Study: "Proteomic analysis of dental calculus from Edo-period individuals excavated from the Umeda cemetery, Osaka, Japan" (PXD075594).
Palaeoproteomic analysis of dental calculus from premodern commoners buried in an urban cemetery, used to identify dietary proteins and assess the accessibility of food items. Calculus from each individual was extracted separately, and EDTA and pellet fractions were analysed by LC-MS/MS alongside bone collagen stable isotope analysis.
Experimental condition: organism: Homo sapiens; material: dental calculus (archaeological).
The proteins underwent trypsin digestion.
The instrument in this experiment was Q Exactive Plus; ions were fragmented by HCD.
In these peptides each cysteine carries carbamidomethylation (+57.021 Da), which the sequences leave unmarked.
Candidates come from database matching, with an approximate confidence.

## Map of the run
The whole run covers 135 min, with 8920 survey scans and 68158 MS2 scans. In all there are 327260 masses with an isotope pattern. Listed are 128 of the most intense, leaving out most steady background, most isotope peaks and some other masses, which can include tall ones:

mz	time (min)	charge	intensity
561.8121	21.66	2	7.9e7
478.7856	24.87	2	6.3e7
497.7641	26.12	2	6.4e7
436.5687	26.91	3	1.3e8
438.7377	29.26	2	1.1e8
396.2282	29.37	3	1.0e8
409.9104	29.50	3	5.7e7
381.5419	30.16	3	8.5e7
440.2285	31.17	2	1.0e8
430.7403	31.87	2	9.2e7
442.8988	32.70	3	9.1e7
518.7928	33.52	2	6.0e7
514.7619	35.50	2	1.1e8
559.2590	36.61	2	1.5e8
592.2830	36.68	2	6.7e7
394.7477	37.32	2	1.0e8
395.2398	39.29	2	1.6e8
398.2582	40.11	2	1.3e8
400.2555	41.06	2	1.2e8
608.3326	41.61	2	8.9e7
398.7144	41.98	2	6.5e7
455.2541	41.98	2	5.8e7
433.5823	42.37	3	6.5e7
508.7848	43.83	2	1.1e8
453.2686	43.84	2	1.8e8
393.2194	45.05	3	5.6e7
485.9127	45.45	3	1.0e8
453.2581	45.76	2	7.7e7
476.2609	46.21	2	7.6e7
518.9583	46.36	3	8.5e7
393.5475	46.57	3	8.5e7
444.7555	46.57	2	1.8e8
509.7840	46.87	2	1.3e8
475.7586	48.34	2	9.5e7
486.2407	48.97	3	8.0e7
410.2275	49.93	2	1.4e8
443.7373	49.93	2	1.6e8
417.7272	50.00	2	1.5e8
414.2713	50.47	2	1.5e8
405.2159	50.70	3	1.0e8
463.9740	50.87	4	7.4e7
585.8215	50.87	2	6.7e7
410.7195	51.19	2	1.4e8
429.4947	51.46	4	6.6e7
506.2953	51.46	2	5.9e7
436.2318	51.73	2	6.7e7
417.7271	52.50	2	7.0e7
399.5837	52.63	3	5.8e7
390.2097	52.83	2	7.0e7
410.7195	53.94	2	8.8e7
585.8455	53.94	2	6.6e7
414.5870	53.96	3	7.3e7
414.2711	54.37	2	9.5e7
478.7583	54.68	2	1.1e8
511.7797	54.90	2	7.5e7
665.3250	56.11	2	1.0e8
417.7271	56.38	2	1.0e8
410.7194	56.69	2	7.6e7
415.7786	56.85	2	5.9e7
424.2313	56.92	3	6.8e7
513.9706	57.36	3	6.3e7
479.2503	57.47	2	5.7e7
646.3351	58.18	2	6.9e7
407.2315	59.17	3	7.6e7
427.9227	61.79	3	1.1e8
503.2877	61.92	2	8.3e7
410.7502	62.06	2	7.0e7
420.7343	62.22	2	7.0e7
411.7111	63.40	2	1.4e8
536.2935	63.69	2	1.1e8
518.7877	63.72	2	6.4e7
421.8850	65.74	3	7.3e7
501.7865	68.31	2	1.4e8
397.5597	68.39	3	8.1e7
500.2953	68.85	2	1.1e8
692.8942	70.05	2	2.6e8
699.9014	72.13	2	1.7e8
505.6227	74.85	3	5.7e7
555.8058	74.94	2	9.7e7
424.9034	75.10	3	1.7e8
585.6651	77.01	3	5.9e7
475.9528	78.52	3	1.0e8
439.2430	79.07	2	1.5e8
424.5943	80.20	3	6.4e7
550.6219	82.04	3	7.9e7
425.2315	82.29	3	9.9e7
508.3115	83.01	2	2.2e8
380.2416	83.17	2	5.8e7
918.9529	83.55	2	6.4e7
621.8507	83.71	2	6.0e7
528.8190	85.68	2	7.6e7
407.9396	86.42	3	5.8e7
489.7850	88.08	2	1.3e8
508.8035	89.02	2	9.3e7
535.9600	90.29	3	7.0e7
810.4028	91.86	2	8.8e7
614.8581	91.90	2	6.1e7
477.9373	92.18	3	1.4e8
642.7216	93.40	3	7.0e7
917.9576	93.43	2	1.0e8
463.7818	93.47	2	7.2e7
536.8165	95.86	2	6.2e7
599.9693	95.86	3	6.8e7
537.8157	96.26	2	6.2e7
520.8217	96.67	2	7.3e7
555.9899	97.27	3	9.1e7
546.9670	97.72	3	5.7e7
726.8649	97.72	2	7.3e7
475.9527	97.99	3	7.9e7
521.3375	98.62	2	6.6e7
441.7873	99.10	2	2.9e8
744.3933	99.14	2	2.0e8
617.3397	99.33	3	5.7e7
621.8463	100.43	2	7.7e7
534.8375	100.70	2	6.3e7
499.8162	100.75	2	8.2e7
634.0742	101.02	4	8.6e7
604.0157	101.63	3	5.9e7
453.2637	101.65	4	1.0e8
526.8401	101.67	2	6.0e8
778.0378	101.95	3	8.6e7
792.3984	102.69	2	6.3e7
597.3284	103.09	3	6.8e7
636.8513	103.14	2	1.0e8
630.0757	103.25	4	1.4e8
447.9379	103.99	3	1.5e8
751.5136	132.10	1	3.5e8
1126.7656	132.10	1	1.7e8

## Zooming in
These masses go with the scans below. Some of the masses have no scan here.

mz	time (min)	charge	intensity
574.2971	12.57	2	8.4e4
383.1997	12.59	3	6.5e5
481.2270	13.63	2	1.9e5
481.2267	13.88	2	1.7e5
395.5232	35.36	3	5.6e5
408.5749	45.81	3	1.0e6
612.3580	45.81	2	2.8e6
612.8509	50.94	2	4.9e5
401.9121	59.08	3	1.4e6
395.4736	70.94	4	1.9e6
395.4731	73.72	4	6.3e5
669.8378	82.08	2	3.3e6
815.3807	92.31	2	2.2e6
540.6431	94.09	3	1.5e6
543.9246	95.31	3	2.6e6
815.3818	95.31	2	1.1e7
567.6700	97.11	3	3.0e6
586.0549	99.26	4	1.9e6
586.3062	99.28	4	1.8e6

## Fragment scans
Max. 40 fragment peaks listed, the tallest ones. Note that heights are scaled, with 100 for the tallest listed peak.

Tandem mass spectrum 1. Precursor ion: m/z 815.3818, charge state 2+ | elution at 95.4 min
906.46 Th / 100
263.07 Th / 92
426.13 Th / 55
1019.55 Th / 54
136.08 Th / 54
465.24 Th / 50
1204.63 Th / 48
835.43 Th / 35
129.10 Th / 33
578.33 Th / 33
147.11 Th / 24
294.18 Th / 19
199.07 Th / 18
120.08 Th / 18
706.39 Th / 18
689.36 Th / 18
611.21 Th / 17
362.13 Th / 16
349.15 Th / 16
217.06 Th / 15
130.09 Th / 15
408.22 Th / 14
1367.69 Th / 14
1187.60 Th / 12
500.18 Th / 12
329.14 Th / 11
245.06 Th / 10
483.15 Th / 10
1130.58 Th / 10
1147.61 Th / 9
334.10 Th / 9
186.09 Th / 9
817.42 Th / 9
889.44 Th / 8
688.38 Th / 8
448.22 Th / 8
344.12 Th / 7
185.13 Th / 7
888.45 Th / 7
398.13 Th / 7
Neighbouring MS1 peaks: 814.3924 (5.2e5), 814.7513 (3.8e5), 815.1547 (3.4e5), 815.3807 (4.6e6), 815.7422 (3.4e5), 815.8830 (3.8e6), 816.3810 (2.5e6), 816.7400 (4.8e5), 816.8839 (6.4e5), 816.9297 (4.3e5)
Likeliest peptide: M[Oxidation]DYGQIAEQLGNFK [0.99]
Assignments:
- Imm-F, 120.08
- y1-H2O, 129.10
- y1-NH3, 130.09
- Imm-Y, 136.08
- y1, 147.11
- int(IA), 185.13
- int(GQ), 186.09
- b2-CH4SO, 199.07
- b2-H2O, 245.06
- b2, 263.07
- y2, 294.18
- int(AEQ), 329.14
- int(YGQ), 349.15
- b3-CH4SO, 362.13
- a3, 398.13
- y3, 408.22
- b3, 426.13
- y4-NH3, 448.22
- y4, 465.24
- b4, 483.15
- y5, 578.33
- b5, 611.21
- y6-NH3, 689.36
- y6, 706.39
- y7-H2O, 817.42
- y7, 835.43
- y8-H2O, 888.45
- y8-NH3, 889.44
- y8, 906.46
- y9, 1019.55
- y10-NH3, 1130.58
- y10, 1147.61
- y11-NH3, 1187.60
- y11, 1204.63
- y12, 1367.69

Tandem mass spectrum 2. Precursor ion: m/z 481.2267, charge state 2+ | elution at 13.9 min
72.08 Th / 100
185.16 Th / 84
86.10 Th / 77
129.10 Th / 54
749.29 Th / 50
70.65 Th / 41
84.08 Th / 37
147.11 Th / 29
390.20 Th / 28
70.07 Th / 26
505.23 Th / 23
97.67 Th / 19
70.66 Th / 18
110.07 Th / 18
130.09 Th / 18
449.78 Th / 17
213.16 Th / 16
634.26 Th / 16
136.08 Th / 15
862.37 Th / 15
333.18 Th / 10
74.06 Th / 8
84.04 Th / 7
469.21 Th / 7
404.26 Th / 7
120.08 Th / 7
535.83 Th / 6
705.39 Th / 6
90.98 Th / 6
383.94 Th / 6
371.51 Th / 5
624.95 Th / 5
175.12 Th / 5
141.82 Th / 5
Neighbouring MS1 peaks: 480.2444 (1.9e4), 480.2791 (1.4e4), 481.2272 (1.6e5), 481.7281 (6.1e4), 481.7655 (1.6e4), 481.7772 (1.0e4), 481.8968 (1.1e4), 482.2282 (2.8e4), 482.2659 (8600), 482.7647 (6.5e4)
Likeliest peptide: VLDEN[Deamidated]GGEK [0.99]
Assignments:
- Imm-V, 72.08
- Imm-E-H2O, 84.04
- Imm-K-NH3, 84.08
- Imm-L/I, 86.10
- y1-H2O, 129.10
- y1-NH3, 130.09
- y1, 147.11
- a2, 185.16
- b2, 213.16
- y3, 333.18
- y4, 390.20
- y5, 505.23
- y6, 634.26
- y7, 749.29
- y8, 862.37

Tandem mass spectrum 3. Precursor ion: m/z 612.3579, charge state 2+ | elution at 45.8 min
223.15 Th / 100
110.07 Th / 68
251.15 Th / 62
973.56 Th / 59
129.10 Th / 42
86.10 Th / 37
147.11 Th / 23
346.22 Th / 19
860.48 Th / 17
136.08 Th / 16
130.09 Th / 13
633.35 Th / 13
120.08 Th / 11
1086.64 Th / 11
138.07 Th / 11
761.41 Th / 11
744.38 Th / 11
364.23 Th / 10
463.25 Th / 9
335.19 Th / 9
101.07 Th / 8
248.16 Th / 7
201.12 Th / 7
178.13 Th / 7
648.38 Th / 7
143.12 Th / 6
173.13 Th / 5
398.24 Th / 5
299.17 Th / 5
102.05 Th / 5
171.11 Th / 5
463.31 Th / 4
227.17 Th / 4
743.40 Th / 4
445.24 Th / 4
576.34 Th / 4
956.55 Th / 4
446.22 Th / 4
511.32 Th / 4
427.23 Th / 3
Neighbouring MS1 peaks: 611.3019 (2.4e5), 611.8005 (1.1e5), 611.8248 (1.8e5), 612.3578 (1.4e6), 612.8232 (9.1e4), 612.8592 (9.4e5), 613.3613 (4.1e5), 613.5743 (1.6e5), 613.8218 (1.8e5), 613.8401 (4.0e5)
Likeliest peptide: HILVQGLQSTK [0.99]
Assignments:
- Imm-L/I, 86.10
- Imm-Q, 101.07
- Imm-H, 110.07
- y1-H2O, 129.10
- y1-NH3, 130.09
- int(GL-CO), 143.12
- y1, 147.11
- int(GL), 171.11
- a2, 223.15
- int(IL), 227.17
- y2, 248.16
- b2, 251.15
- int(QGL), 299.17
- y3, 335.19
- b3-H2O, 346.22
- b3, 364.23
- int(LVQG), 398.24
- int(QGLQ), 427.23
- y4-H2O, 445.24
- y4-NH3, 446.22
- y4, 463.25
- b4, 463.31
- y5, 576.34
- y6, 633.35
- b6, 648.38
- y7-H2O, 743.40
- y7-NH3, 744.38
- y7, 761.41
- y8, 860.48
- y9, 973.56
- y10, 1086.64

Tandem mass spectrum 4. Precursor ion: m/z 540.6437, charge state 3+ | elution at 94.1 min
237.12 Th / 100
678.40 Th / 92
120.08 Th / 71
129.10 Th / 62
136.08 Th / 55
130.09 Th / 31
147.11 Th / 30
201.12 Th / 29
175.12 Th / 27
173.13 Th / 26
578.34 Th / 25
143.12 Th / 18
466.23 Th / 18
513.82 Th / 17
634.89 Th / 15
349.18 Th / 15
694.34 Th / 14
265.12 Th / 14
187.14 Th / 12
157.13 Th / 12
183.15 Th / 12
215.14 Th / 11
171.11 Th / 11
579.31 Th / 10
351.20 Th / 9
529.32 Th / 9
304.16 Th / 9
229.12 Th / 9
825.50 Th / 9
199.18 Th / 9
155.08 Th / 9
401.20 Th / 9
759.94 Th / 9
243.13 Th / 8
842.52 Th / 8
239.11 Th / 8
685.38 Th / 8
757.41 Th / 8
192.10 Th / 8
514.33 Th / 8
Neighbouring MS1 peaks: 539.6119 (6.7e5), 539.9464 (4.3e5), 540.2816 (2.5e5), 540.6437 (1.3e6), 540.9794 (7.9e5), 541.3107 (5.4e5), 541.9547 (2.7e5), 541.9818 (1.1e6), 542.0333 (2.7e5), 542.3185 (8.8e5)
Likeliest peptide: TYSLEAITVLPTRR [0.99]
Assignments:
- Imm-Y, 136.08
- int(SL-CO), 173.13
- y1, 175.12
- int(IT-CO), 187.14
- int(SL), 201.12
- int(IT), 215.14
- a2, 237.12
- int(LE), 243.13
- b2, 265.12
- int(SLEA), 401.20
- y9++, 513.82
- y4, 529.32
- y10++, 578.34
- y11++, 634.89
- y12++, 678.40
- y13++, 759.94
- y7-NH3, 825.50
- y7, 842.52

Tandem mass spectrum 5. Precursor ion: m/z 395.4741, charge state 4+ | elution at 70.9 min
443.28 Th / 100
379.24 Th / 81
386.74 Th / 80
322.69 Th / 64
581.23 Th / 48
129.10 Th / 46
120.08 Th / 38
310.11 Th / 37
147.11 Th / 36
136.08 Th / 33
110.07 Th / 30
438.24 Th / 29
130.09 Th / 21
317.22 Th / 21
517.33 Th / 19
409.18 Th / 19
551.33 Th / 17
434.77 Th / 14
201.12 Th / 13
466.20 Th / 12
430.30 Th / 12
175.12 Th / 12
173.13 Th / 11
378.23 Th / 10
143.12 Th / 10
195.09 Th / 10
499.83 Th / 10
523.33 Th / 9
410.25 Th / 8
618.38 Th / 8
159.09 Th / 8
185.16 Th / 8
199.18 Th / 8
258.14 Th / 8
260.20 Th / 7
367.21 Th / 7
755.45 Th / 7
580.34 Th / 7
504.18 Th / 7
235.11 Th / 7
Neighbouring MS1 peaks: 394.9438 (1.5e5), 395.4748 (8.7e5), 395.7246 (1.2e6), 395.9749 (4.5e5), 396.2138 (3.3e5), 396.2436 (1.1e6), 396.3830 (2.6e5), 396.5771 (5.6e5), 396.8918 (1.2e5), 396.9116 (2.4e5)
Likeliest peptide: N[Deamidated]GHVGDIIARIERK [0.98]
Assignments:
- Imm-H, 110.07
- y1-H2O, 129.10
- y1-NH3, 130.09
- y1, 147.11
- int(GH), 195.09
- b3, 310.11
- y6-NH3++, 378.23
- y6++, 386.74
- b4, 409.18
- y7-NH3++, 434.77
- y7++, 443.28
- b5, 466.20
- y8++, 499.83
- b6, 581.23
- y6-NH3, 755.45

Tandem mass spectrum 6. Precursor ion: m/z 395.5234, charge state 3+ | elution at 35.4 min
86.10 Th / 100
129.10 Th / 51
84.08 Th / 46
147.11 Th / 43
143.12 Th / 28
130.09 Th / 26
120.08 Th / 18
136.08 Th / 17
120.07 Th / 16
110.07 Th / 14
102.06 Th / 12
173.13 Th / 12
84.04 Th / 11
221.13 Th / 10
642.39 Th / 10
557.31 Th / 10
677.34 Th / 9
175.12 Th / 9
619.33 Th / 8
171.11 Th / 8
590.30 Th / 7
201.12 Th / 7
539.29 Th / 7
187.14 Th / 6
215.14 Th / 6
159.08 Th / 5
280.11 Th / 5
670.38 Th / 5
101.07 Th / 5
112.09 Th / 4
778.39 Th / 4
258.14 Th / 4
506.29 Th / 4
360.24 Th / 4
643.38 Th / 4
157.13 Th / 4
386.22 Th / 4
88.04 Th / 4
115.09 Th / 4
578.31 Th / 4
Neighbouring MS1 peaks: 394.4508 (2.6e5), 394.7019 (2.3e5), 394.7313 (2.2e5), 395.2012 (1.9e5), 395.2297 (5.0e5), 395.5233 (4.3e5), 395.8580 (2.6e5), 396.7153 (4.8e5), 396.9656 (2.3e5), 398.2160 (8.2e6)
Likeliest peptide: CFVAESMGRK [0.55]
Assignments:
- Imm-E-H2O, 84.04
- Imm-K-NH3, 84.08
- Imm-E, 102.06
- Imm-R-NH3, 112.09
- Imm-F, 120.08
- y1-H2O, 129.10
- y1-NH3, 130.09
- y1, 147.11
- a2, 280.11
- y3, 360.24
- y5, 578.31
- y7, 778.39

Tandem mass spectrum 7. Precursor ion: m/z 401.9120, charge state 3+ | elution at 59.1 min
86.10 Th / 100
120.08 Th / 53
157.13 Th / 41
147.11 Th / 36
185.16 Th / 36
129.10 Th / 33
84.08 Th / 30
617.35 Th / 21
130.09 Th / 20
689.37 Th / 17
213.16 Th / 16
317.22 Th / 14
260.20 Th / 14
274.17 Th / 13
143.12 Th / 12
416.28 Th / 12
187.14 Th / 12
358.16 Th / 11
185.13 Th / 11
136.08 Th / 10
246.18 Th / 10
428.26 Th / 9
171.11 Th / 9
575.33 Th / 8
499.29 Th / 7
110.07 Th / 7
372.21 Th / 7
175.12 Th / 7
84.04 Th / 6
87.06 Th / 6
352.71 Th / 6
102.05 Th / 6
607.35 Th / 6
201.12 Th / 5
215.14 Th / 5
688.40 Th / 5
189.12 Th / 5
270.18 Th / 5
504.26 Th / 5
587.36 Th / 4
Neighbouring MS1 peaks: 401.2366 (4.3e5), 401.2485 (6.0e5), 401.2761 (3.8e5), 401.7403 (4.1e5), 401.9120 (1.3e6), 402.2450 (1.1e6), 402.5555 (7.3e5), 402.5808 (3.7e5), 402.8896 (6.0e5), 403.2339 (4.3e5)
Likeliest peptide: IRGTFNVVAVK [0.99]
Assignments:
- Imm-K-NH3, 84.08
- Imm-L/I, 86.10
- Imm-N, 87.06
- Imm-F, 120.08
- y1-H2O, 129.10
- y1-NH3, 130.09
- int(VA-CO), 143.12
- y1, 147.11
- int(VA), 171.11
- y2, 246.18
- int(VVA), 270.18
- y3, 317.22
- y4, 416.28
- b4, 428.26
- b5, 575.33
- b6, 689.37

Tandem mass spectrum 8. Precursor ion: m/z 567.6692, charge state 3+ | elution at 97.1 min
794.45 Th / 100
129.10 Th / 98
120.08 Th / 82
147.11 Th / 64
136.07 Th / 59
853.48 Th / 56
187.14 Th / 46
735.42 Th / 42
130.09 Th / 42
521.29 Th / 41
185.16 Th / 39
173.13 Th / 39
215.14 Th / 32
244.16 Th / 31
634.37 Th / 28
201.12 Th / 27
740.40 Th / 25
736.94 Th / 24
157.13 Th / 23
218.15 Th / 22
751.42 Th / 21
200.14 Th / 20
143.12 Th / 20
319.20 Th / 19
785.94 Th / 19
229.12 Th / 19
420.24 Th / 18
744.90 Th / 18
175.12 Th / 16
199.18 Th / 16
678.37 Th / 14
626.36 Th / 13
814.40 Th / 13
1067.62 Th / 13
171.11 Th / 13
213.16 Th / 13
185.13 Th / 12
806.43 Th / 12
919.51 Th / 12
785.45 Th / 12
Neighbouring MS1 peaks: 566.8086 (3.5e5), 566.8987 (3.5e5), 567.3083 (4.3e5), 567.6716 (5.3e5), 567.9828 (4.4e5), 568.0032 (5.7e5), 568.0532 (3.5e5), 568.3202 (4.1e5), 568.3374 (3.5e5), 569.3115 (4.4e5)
Likeliest peptide: IDALRGLNITITTTAK [0.99]
Assignments:
- y1-H2O, 129.10
- y1-NH3, 130.09
- int(GL-CO), 143.12
- y1, 147.11
- int(AL-CO), 157.13
- int(GL), 171.11
- int(AL), 185.13
- int(IT-CO), 187.14
- y2-H2O, 200.14
- a2, 201.12
- int(IT), 215.14
- y2, 218.15
- b2, 229.12
- y3, 319.20
- y4, 420.24
- y5, 521.29
- b6, 626.36
- y6, 634.37
- y7, 735.42
- y14++, 736.94
- y15-H2O++, 785.45
- y15-NH3++, 785.94
- y15++, 794.45
- b8, 853.48
- b10, 1067.62

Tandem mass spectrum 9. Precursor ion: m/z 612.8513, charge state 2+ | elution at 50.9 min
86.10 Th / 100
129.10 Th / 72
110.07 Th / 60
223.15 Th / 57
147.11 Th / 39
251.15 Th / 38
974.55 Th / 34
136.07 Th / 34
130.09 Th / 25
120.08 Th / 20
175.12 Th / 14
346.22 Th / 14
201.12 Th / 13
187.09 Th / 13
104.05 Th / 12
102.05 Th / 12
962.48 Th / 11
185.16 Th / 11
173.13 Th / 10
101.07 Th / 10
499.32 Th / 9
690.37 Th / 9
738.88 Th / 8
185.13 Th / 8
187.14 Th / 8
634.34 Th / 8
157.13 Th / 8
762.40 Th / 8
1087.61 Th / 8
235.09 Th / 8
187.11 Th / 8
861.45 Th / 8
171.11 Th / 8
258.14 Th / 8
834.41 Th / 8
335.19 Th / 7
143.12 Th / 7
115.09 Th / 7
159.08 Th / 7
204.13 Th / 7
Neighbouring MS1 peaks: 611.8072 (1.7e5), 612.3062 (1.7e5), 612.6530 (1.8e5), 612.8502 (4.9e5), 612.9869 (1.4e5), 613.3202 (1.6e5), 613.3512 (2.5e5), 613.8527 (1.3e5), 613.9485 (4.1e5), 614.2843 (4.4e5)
Against scan 3, the neutral mass is about 0.99 Da heavier. The peaks in common include scan 3's b2, y1 and y3. Moved by the same mass: scan 3's y6 to 634.34, y7 to 762.40, y8 to 861.45, y9 to 974.55.
Likeliest peptide: HILVQGLQ[Deamidated]STK [0.80]; HILVQ[Deamidated]GLQSTK [0.15]
Assignments (first sequence):
- Imm-L/I, 86.10
- Imm-Q, 101.07
- Imm-H, 110.07
- y1-H2O, 129.10
- y1-NH3, 130.09
- int(GL-CO), 143.12
- y1, 147.11
- int(GL), 171.11
- a2, 223.15
- b2, 251.15
- y3, 335.19
- b3-H2O, 346.22
- y6, 634.34
- y7, 762.40
- y8, 861.45
- y9, 974.55

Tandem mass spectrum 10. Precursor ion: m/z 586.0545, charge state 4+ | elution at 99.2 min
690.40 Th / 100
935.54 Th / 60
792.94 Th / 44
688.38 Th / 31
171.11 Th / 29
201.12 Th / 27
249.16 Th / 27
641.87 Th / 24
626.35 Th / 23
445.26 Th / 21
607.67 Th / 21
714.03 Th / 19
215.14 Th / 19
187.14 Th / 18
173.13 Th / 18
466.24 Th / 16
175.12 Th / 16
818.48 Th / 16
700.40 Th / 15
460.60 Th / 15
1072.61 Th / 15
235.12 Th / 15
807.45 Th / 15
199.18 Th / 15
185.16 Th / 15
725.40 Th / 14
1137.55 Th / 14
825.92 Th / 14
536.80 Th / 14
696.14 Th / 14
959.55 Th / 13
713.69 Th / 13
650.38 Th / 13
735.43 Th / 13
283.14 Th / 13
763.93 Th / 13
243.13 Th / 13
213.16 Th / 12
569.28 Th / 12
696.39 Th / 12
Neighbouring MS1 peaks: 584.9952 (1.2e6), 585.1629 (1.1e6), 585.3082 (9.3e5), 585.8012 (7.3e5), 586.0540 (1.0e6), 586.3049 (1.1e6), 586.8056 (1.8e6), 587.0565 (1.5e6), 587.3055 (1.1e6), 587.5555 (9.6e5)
Likeliest peptide: MGFDTVYFPPIHPIGEVHRK picked at isotope +1 [0.90]
Assignments:
- int(PPIH), 445.26
- y12+++, 460.60
- y9++, 536.80
- y11++, 641.87
- y5-H2O, 650.38
- y12++, 690.40
- y6, 725.40
- y13++, 763.93
- y8, 935.54
- y9, 1072.61

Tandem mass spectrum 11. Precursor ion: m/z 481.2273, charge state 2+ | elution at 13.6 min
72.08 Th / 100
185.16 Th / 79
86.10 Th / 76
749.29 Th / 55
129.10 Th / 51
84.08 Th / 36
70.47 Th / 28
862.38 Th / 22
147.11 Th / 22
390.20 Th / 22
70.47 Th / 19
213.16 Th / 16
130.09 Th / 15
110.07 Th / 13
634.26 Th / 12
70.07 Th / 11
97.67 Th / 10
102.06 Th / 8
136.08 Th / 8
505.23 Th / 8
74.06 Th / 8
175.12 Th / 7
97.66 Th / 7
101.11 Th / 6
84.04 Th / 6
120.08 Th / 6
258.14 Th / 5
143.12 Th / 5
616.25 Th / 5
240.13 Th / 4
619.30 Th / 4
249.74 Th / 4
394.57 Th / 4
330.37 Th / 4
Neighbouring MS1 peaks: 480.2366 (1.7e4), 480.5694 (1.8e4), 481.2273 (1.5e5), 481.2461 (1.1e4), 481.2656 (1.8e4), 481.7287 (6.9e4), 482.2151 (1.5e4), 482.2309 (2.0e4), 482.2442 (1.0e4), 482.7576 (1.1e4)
The same precursor as scan 2 and at about the same time. Shared peaks include scan 2's b2, y1, y4, y5, y6, y7 and y8.
Likeliest peptide: VLDEN[Deamidated]GGEK [0.99]
Assignments:
- Imm-V, 72.08
- Imm-E-H2O, 84.04
- Imm-K-NH3, 84.08
- Imm-L/I, 86.10
- Imm-K, 101.11
- Imm-E, 102.06
- y1-H2O, 129.10
- y1-NH3, 130.09
- y1, 147.11
- a2, 185.16
- b2, 213.16
- y2-H2O, 258.14
- y4, 390.20
- y5, 505.23
- y6-H2O, 616.25
- y6, 634.26
- y7, 749.29
- y8, 862.38

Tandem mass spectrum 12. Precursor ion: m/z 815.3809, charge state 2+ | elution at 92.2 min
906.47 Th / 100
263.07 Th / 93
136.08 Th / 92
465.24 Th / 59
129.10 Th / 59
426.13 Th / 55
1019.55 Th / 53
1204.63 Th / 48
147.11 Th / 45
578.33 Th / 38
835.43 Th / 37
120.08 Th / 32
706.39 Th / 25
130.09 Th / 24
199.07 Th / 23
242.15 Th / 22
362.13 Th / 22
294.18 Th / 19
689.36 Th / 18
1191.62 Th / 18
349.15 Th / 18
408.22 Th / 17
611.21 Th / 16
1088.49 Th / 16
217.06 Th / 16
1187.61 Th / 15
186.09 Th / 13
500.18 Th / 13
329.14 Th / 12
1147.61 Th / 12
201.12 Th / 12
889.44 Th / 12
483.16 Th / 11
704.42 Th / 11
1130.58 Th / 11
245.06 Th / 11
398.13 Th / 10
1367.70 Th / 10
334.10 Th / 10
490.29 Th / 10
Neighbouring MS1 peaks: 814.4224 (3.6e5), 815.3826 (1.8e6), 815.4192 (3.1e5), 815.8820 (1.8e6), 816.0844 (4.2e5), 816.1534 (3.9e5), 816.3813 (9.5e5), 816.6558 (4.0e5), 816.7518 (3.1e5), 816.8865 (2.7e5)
Same precursor as scan 1, but 3 min earlier. Recurring here: scan 1's y5, y6, y7, y8, y9, y10, y11 and y12.
Likeliest peptide: M[Oxidation]DYGQIAEQLGNFK [0.99]
Assignments:
- Imm-F, 120.08
- y1-H2O, 129.10
- y1-NH3, 130.09
- Imm-Y, 136.08
- y1, 147.11
- int(GQ), 186.09
- b2-CH4SO, 199.07
- int(QI), 242.15
- b2-H2O, 245.06
- b2, 263.07
- y2, 294.18
- int(AEQ), 329.14
- int(YGQ), 349.15
- b3-CH4SO, 362.13
- a3, 398.13
- y3, 408.22
- b3, 426.13
- y4, 465.24
- b4, 483.16
- y5, 578.33
- b5, 611.21
- y6-NH3, 689.36
- y6, 706.39
- y7, 835.43
- y8-NH3, 889.44
- y8, 906.47
- y9, 1019.55
- y10-NH3, 1130.58
- y10, 1147.61
- y11-NH3, 1187.61
- y11, 1204.63
- y12, 1367.70

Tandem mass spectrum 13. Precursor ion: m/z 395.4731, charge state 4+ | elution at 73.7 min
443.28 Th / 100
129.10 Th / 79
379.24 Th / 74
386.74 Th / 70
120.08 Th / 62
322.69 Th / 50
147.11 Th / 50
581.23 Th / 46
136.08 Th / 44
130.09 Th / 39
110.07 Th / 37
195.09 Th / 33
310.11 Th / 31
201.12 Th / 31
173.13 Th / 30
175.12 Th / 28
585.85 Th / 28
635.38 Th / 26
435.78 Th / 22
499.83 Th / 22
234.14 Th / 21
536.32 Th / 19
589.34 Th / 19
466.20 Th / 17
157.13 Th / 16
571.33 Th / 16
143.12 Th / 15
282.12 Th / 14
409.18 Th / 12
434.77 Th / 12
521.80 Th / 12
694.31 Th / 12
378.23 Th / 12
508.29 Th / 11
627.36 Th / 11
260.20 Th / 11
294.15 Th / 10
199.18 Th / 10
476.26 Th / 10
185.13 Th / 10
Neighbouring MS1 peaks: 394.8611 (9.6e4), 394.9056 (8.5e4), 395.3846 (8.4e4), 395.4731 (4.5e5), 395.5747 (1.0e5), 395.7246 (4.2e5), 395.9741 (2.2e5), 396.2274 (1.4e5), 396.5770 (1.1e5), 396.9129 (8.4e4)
The same precursor as scan 5, but 3 min later. Shared peaks include that scan's b3, b4, b5, b6, y1, y6++, y7++ and y8++.
Likeliest peptide: N[Deamidated]GHVGDIIARIERK [0.98]
Assignments:
- Imm-H, 110.07
- y1-H2O, 129.10
- y1-NH3, 130.09
- y1, 147.11
- int(IA-CO), 157.13
- int(IA), 185.13
- int(GH), 195.09
- a3, 282.12
- int(GHV), 294.15
- b3, 310.11
- y6-NH3++, 378.23
- y6++, 386.74
- b4, 409.18
- y7-NH3++, 434.77
- y7++, 443.28
- b5, 466.20
- y8++, 499.83
- b6, 581.23
- y10++, 585.85
- y11++, 635.38
- b7, 694.31

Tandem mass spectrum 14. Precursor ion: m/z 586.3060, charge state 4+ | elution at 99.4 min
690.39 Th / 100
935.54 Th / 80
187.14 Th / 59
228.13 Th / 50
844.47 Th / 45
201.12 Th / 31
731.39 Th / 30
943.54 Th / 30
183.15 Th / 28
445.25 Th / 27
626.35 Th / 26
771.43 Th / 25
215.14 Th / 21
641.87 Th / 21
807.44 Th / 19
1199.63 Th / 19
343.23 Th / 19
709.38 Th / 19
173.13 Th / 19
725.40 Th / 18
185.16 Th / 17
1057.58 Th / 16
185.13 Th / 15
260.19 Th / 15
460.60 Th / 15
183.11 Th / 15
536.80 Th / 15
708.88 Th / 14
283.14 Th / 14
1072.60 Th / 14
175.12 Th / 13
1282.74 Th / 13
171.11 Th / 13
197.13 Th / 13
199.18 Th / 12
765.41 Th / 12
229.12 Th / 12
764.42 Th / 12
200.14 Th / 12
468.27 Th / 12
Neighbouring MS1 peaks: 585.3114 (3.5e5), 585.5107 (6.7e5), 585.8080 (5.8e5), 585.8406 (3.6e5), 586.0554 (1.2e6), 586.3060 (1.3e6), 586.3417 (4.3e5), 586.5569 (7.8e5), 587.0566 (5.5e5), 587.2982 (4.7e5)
Likeliest peptide: MGFDTVYFPPIHPIGEVHRK picked at isotope +2 [0.90]
Assignments:
- int(PPIH), 445.25
- y12+++, 460.60
- y8++, 468.27
- y9++, 536.80
- y11++, 641.87
- y12++, 690.39
- y6, 725.40
- y8, 935.54
- y9, 1072.60
- y11, 1282.74

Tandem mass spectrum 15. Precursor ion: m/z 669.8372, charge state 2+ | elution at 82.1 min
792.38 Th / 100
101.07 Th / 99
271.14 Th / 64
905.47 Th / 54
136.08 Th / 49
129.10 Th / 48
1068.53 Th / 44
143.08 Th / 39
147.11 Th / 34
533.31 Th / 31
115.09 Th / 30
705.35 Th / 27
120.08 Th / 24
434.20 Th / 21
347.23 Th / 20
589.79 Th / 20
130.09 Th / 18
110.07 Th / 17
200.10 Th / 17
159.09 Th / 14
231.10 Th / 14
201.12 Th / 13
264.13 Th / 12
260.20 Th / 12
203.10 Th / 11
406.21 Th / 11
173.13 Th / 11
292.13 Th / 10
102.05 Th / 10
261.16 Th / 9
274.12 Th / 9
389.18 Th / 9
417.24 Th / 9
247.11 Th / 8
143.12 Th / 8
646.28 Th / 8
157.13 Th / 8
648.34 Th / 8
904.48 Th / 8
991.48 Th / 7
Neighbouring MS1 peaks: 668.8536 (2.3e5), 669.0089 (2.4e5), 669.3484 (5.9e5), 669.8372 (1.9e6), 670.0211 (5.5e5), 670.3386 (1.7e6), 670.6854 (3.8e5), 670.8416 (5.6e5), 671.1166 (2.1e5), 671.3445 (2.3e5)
Likeliest peptide: AAQYISGDWSLK [0.99]
Assignments:
- Imm-Q, 101.07
- a2, 115.09
- y1-H2O, 129.10
- y1-NH3, 130.09
- Imm-Y, 136.08
- b2, 143.08
- y1, 147.11
- Imm-W, 159.09
- int(IS-CO), 173.13
- int(AQ), 200.10
- int(IS), 201.12
- y2, 260.20
- int(QY-CO), 264.13
- b3, 271.14
- int(WS), 274.12
- int(QY), 292.13
- y3, 347.23
- a4, 406.21
- b4, 434.20
- y4, 533.31
- y10-H2O++, 589.79
- y5, 648.34
- y6, 705.35
- y7, 792.38
- y8, 905.47
- y9, 1068.53

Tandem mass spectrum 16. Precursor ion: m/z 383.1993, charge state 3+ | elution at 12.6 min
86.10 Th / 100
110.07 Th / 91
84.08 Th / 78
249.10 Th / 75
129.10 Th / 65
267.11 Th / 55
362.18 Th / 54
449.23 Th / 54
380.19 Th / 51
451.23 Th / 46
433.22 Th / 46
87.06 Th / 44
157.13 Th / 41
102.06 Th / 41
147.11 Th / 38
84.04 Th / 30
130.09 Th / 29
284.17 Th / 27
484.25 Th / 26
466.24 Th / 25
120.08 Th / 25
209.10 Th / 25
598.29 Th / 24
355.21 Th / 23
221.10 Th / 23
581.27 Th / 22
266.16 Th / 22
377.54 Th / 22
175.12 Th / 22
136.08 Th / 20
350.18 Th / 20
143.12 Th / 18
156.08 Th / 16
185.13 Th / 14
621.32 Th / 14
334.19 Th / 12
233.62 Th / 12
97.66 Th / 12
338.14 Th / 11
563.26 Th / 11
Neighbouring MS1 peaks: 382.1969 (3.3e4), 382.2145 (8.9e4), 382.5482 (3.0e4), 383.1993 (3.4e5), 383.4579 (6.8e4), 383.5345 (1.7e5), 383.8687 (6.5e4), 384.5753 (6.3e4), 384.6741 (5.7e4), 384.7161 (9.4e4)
Likeliest peptide: EHIAVNEAHK [0.99]
Assignments:
- Imm-E-H2O, 84.04
- Imm-K-NH3, 84.08
- Imm-L/I, 86.10
- Imm-N, 87.06
- a1, 102.06
- Imm-H, 110.07
- y1-H2O, 129.10
- y1-NH3, 130.09
- y1, 147.11
- int(IA-CO), 157.13
- int(IA), 185.13
- int(AH), 209.10
- y4-H2O++, 233.62
- b2-H2O, 249.10
- y2-H2O, 266.16
- b2, 267.11
- y2, 284.17
- int(EAH), 338.14
- y3, 355.21
- b3-H2O, 362.18
- b3, 380.19
- b4-H2O, 433.22
- b4, 451.23
- y4-H2O, 466.24
- y4, 484.25
- y5-NH3, 581.27
- y5, 598.29

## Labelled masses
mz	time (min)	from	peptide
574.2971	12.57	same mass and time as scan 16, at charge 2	EHIAVNEAHK
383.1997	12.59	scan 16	EHIAVNEAHK
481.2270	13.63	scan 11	VLDEN[Deamidated]GGEK
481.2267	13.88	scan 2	VLDEN[Deamidated]GGEK
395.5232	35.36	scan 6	CFVAESMGRK (uncertain)
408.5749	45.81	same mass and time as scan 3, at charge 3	HILVQGLQSTK
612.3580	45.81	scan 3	HILVQGLQSTK
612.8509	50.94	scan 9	HILVQGLQ[Deamidated]STK (site uncertain)
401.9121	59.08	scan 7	IRGTFNVVAVK
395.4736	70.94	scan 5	N[Deamidated]GHVGDIIARIERK
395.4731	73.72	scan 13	N[Deamidated]GHVGDIIARIERK
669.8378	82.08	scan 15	AAQYISGDWSLK
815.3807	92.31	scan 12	M[Oxidation]DYGQIAEQLGNFK
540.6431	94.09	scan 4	TYSLEAITVLPTRR
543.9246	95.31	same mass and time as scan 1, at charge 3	M[Oxidation]DYGQIAEQLGNFK
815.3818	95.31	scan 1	M[Oxidation]DYGQIAEQLGNFK
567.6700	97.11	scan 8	IDALRGLNITITTTAK
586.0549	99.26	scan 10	MGFDTVYFPPIHPIGEVHRK picked at isotope +1
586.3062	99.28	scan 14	MGFDTVYFPPIHPIGEVHRK picked at isotope +2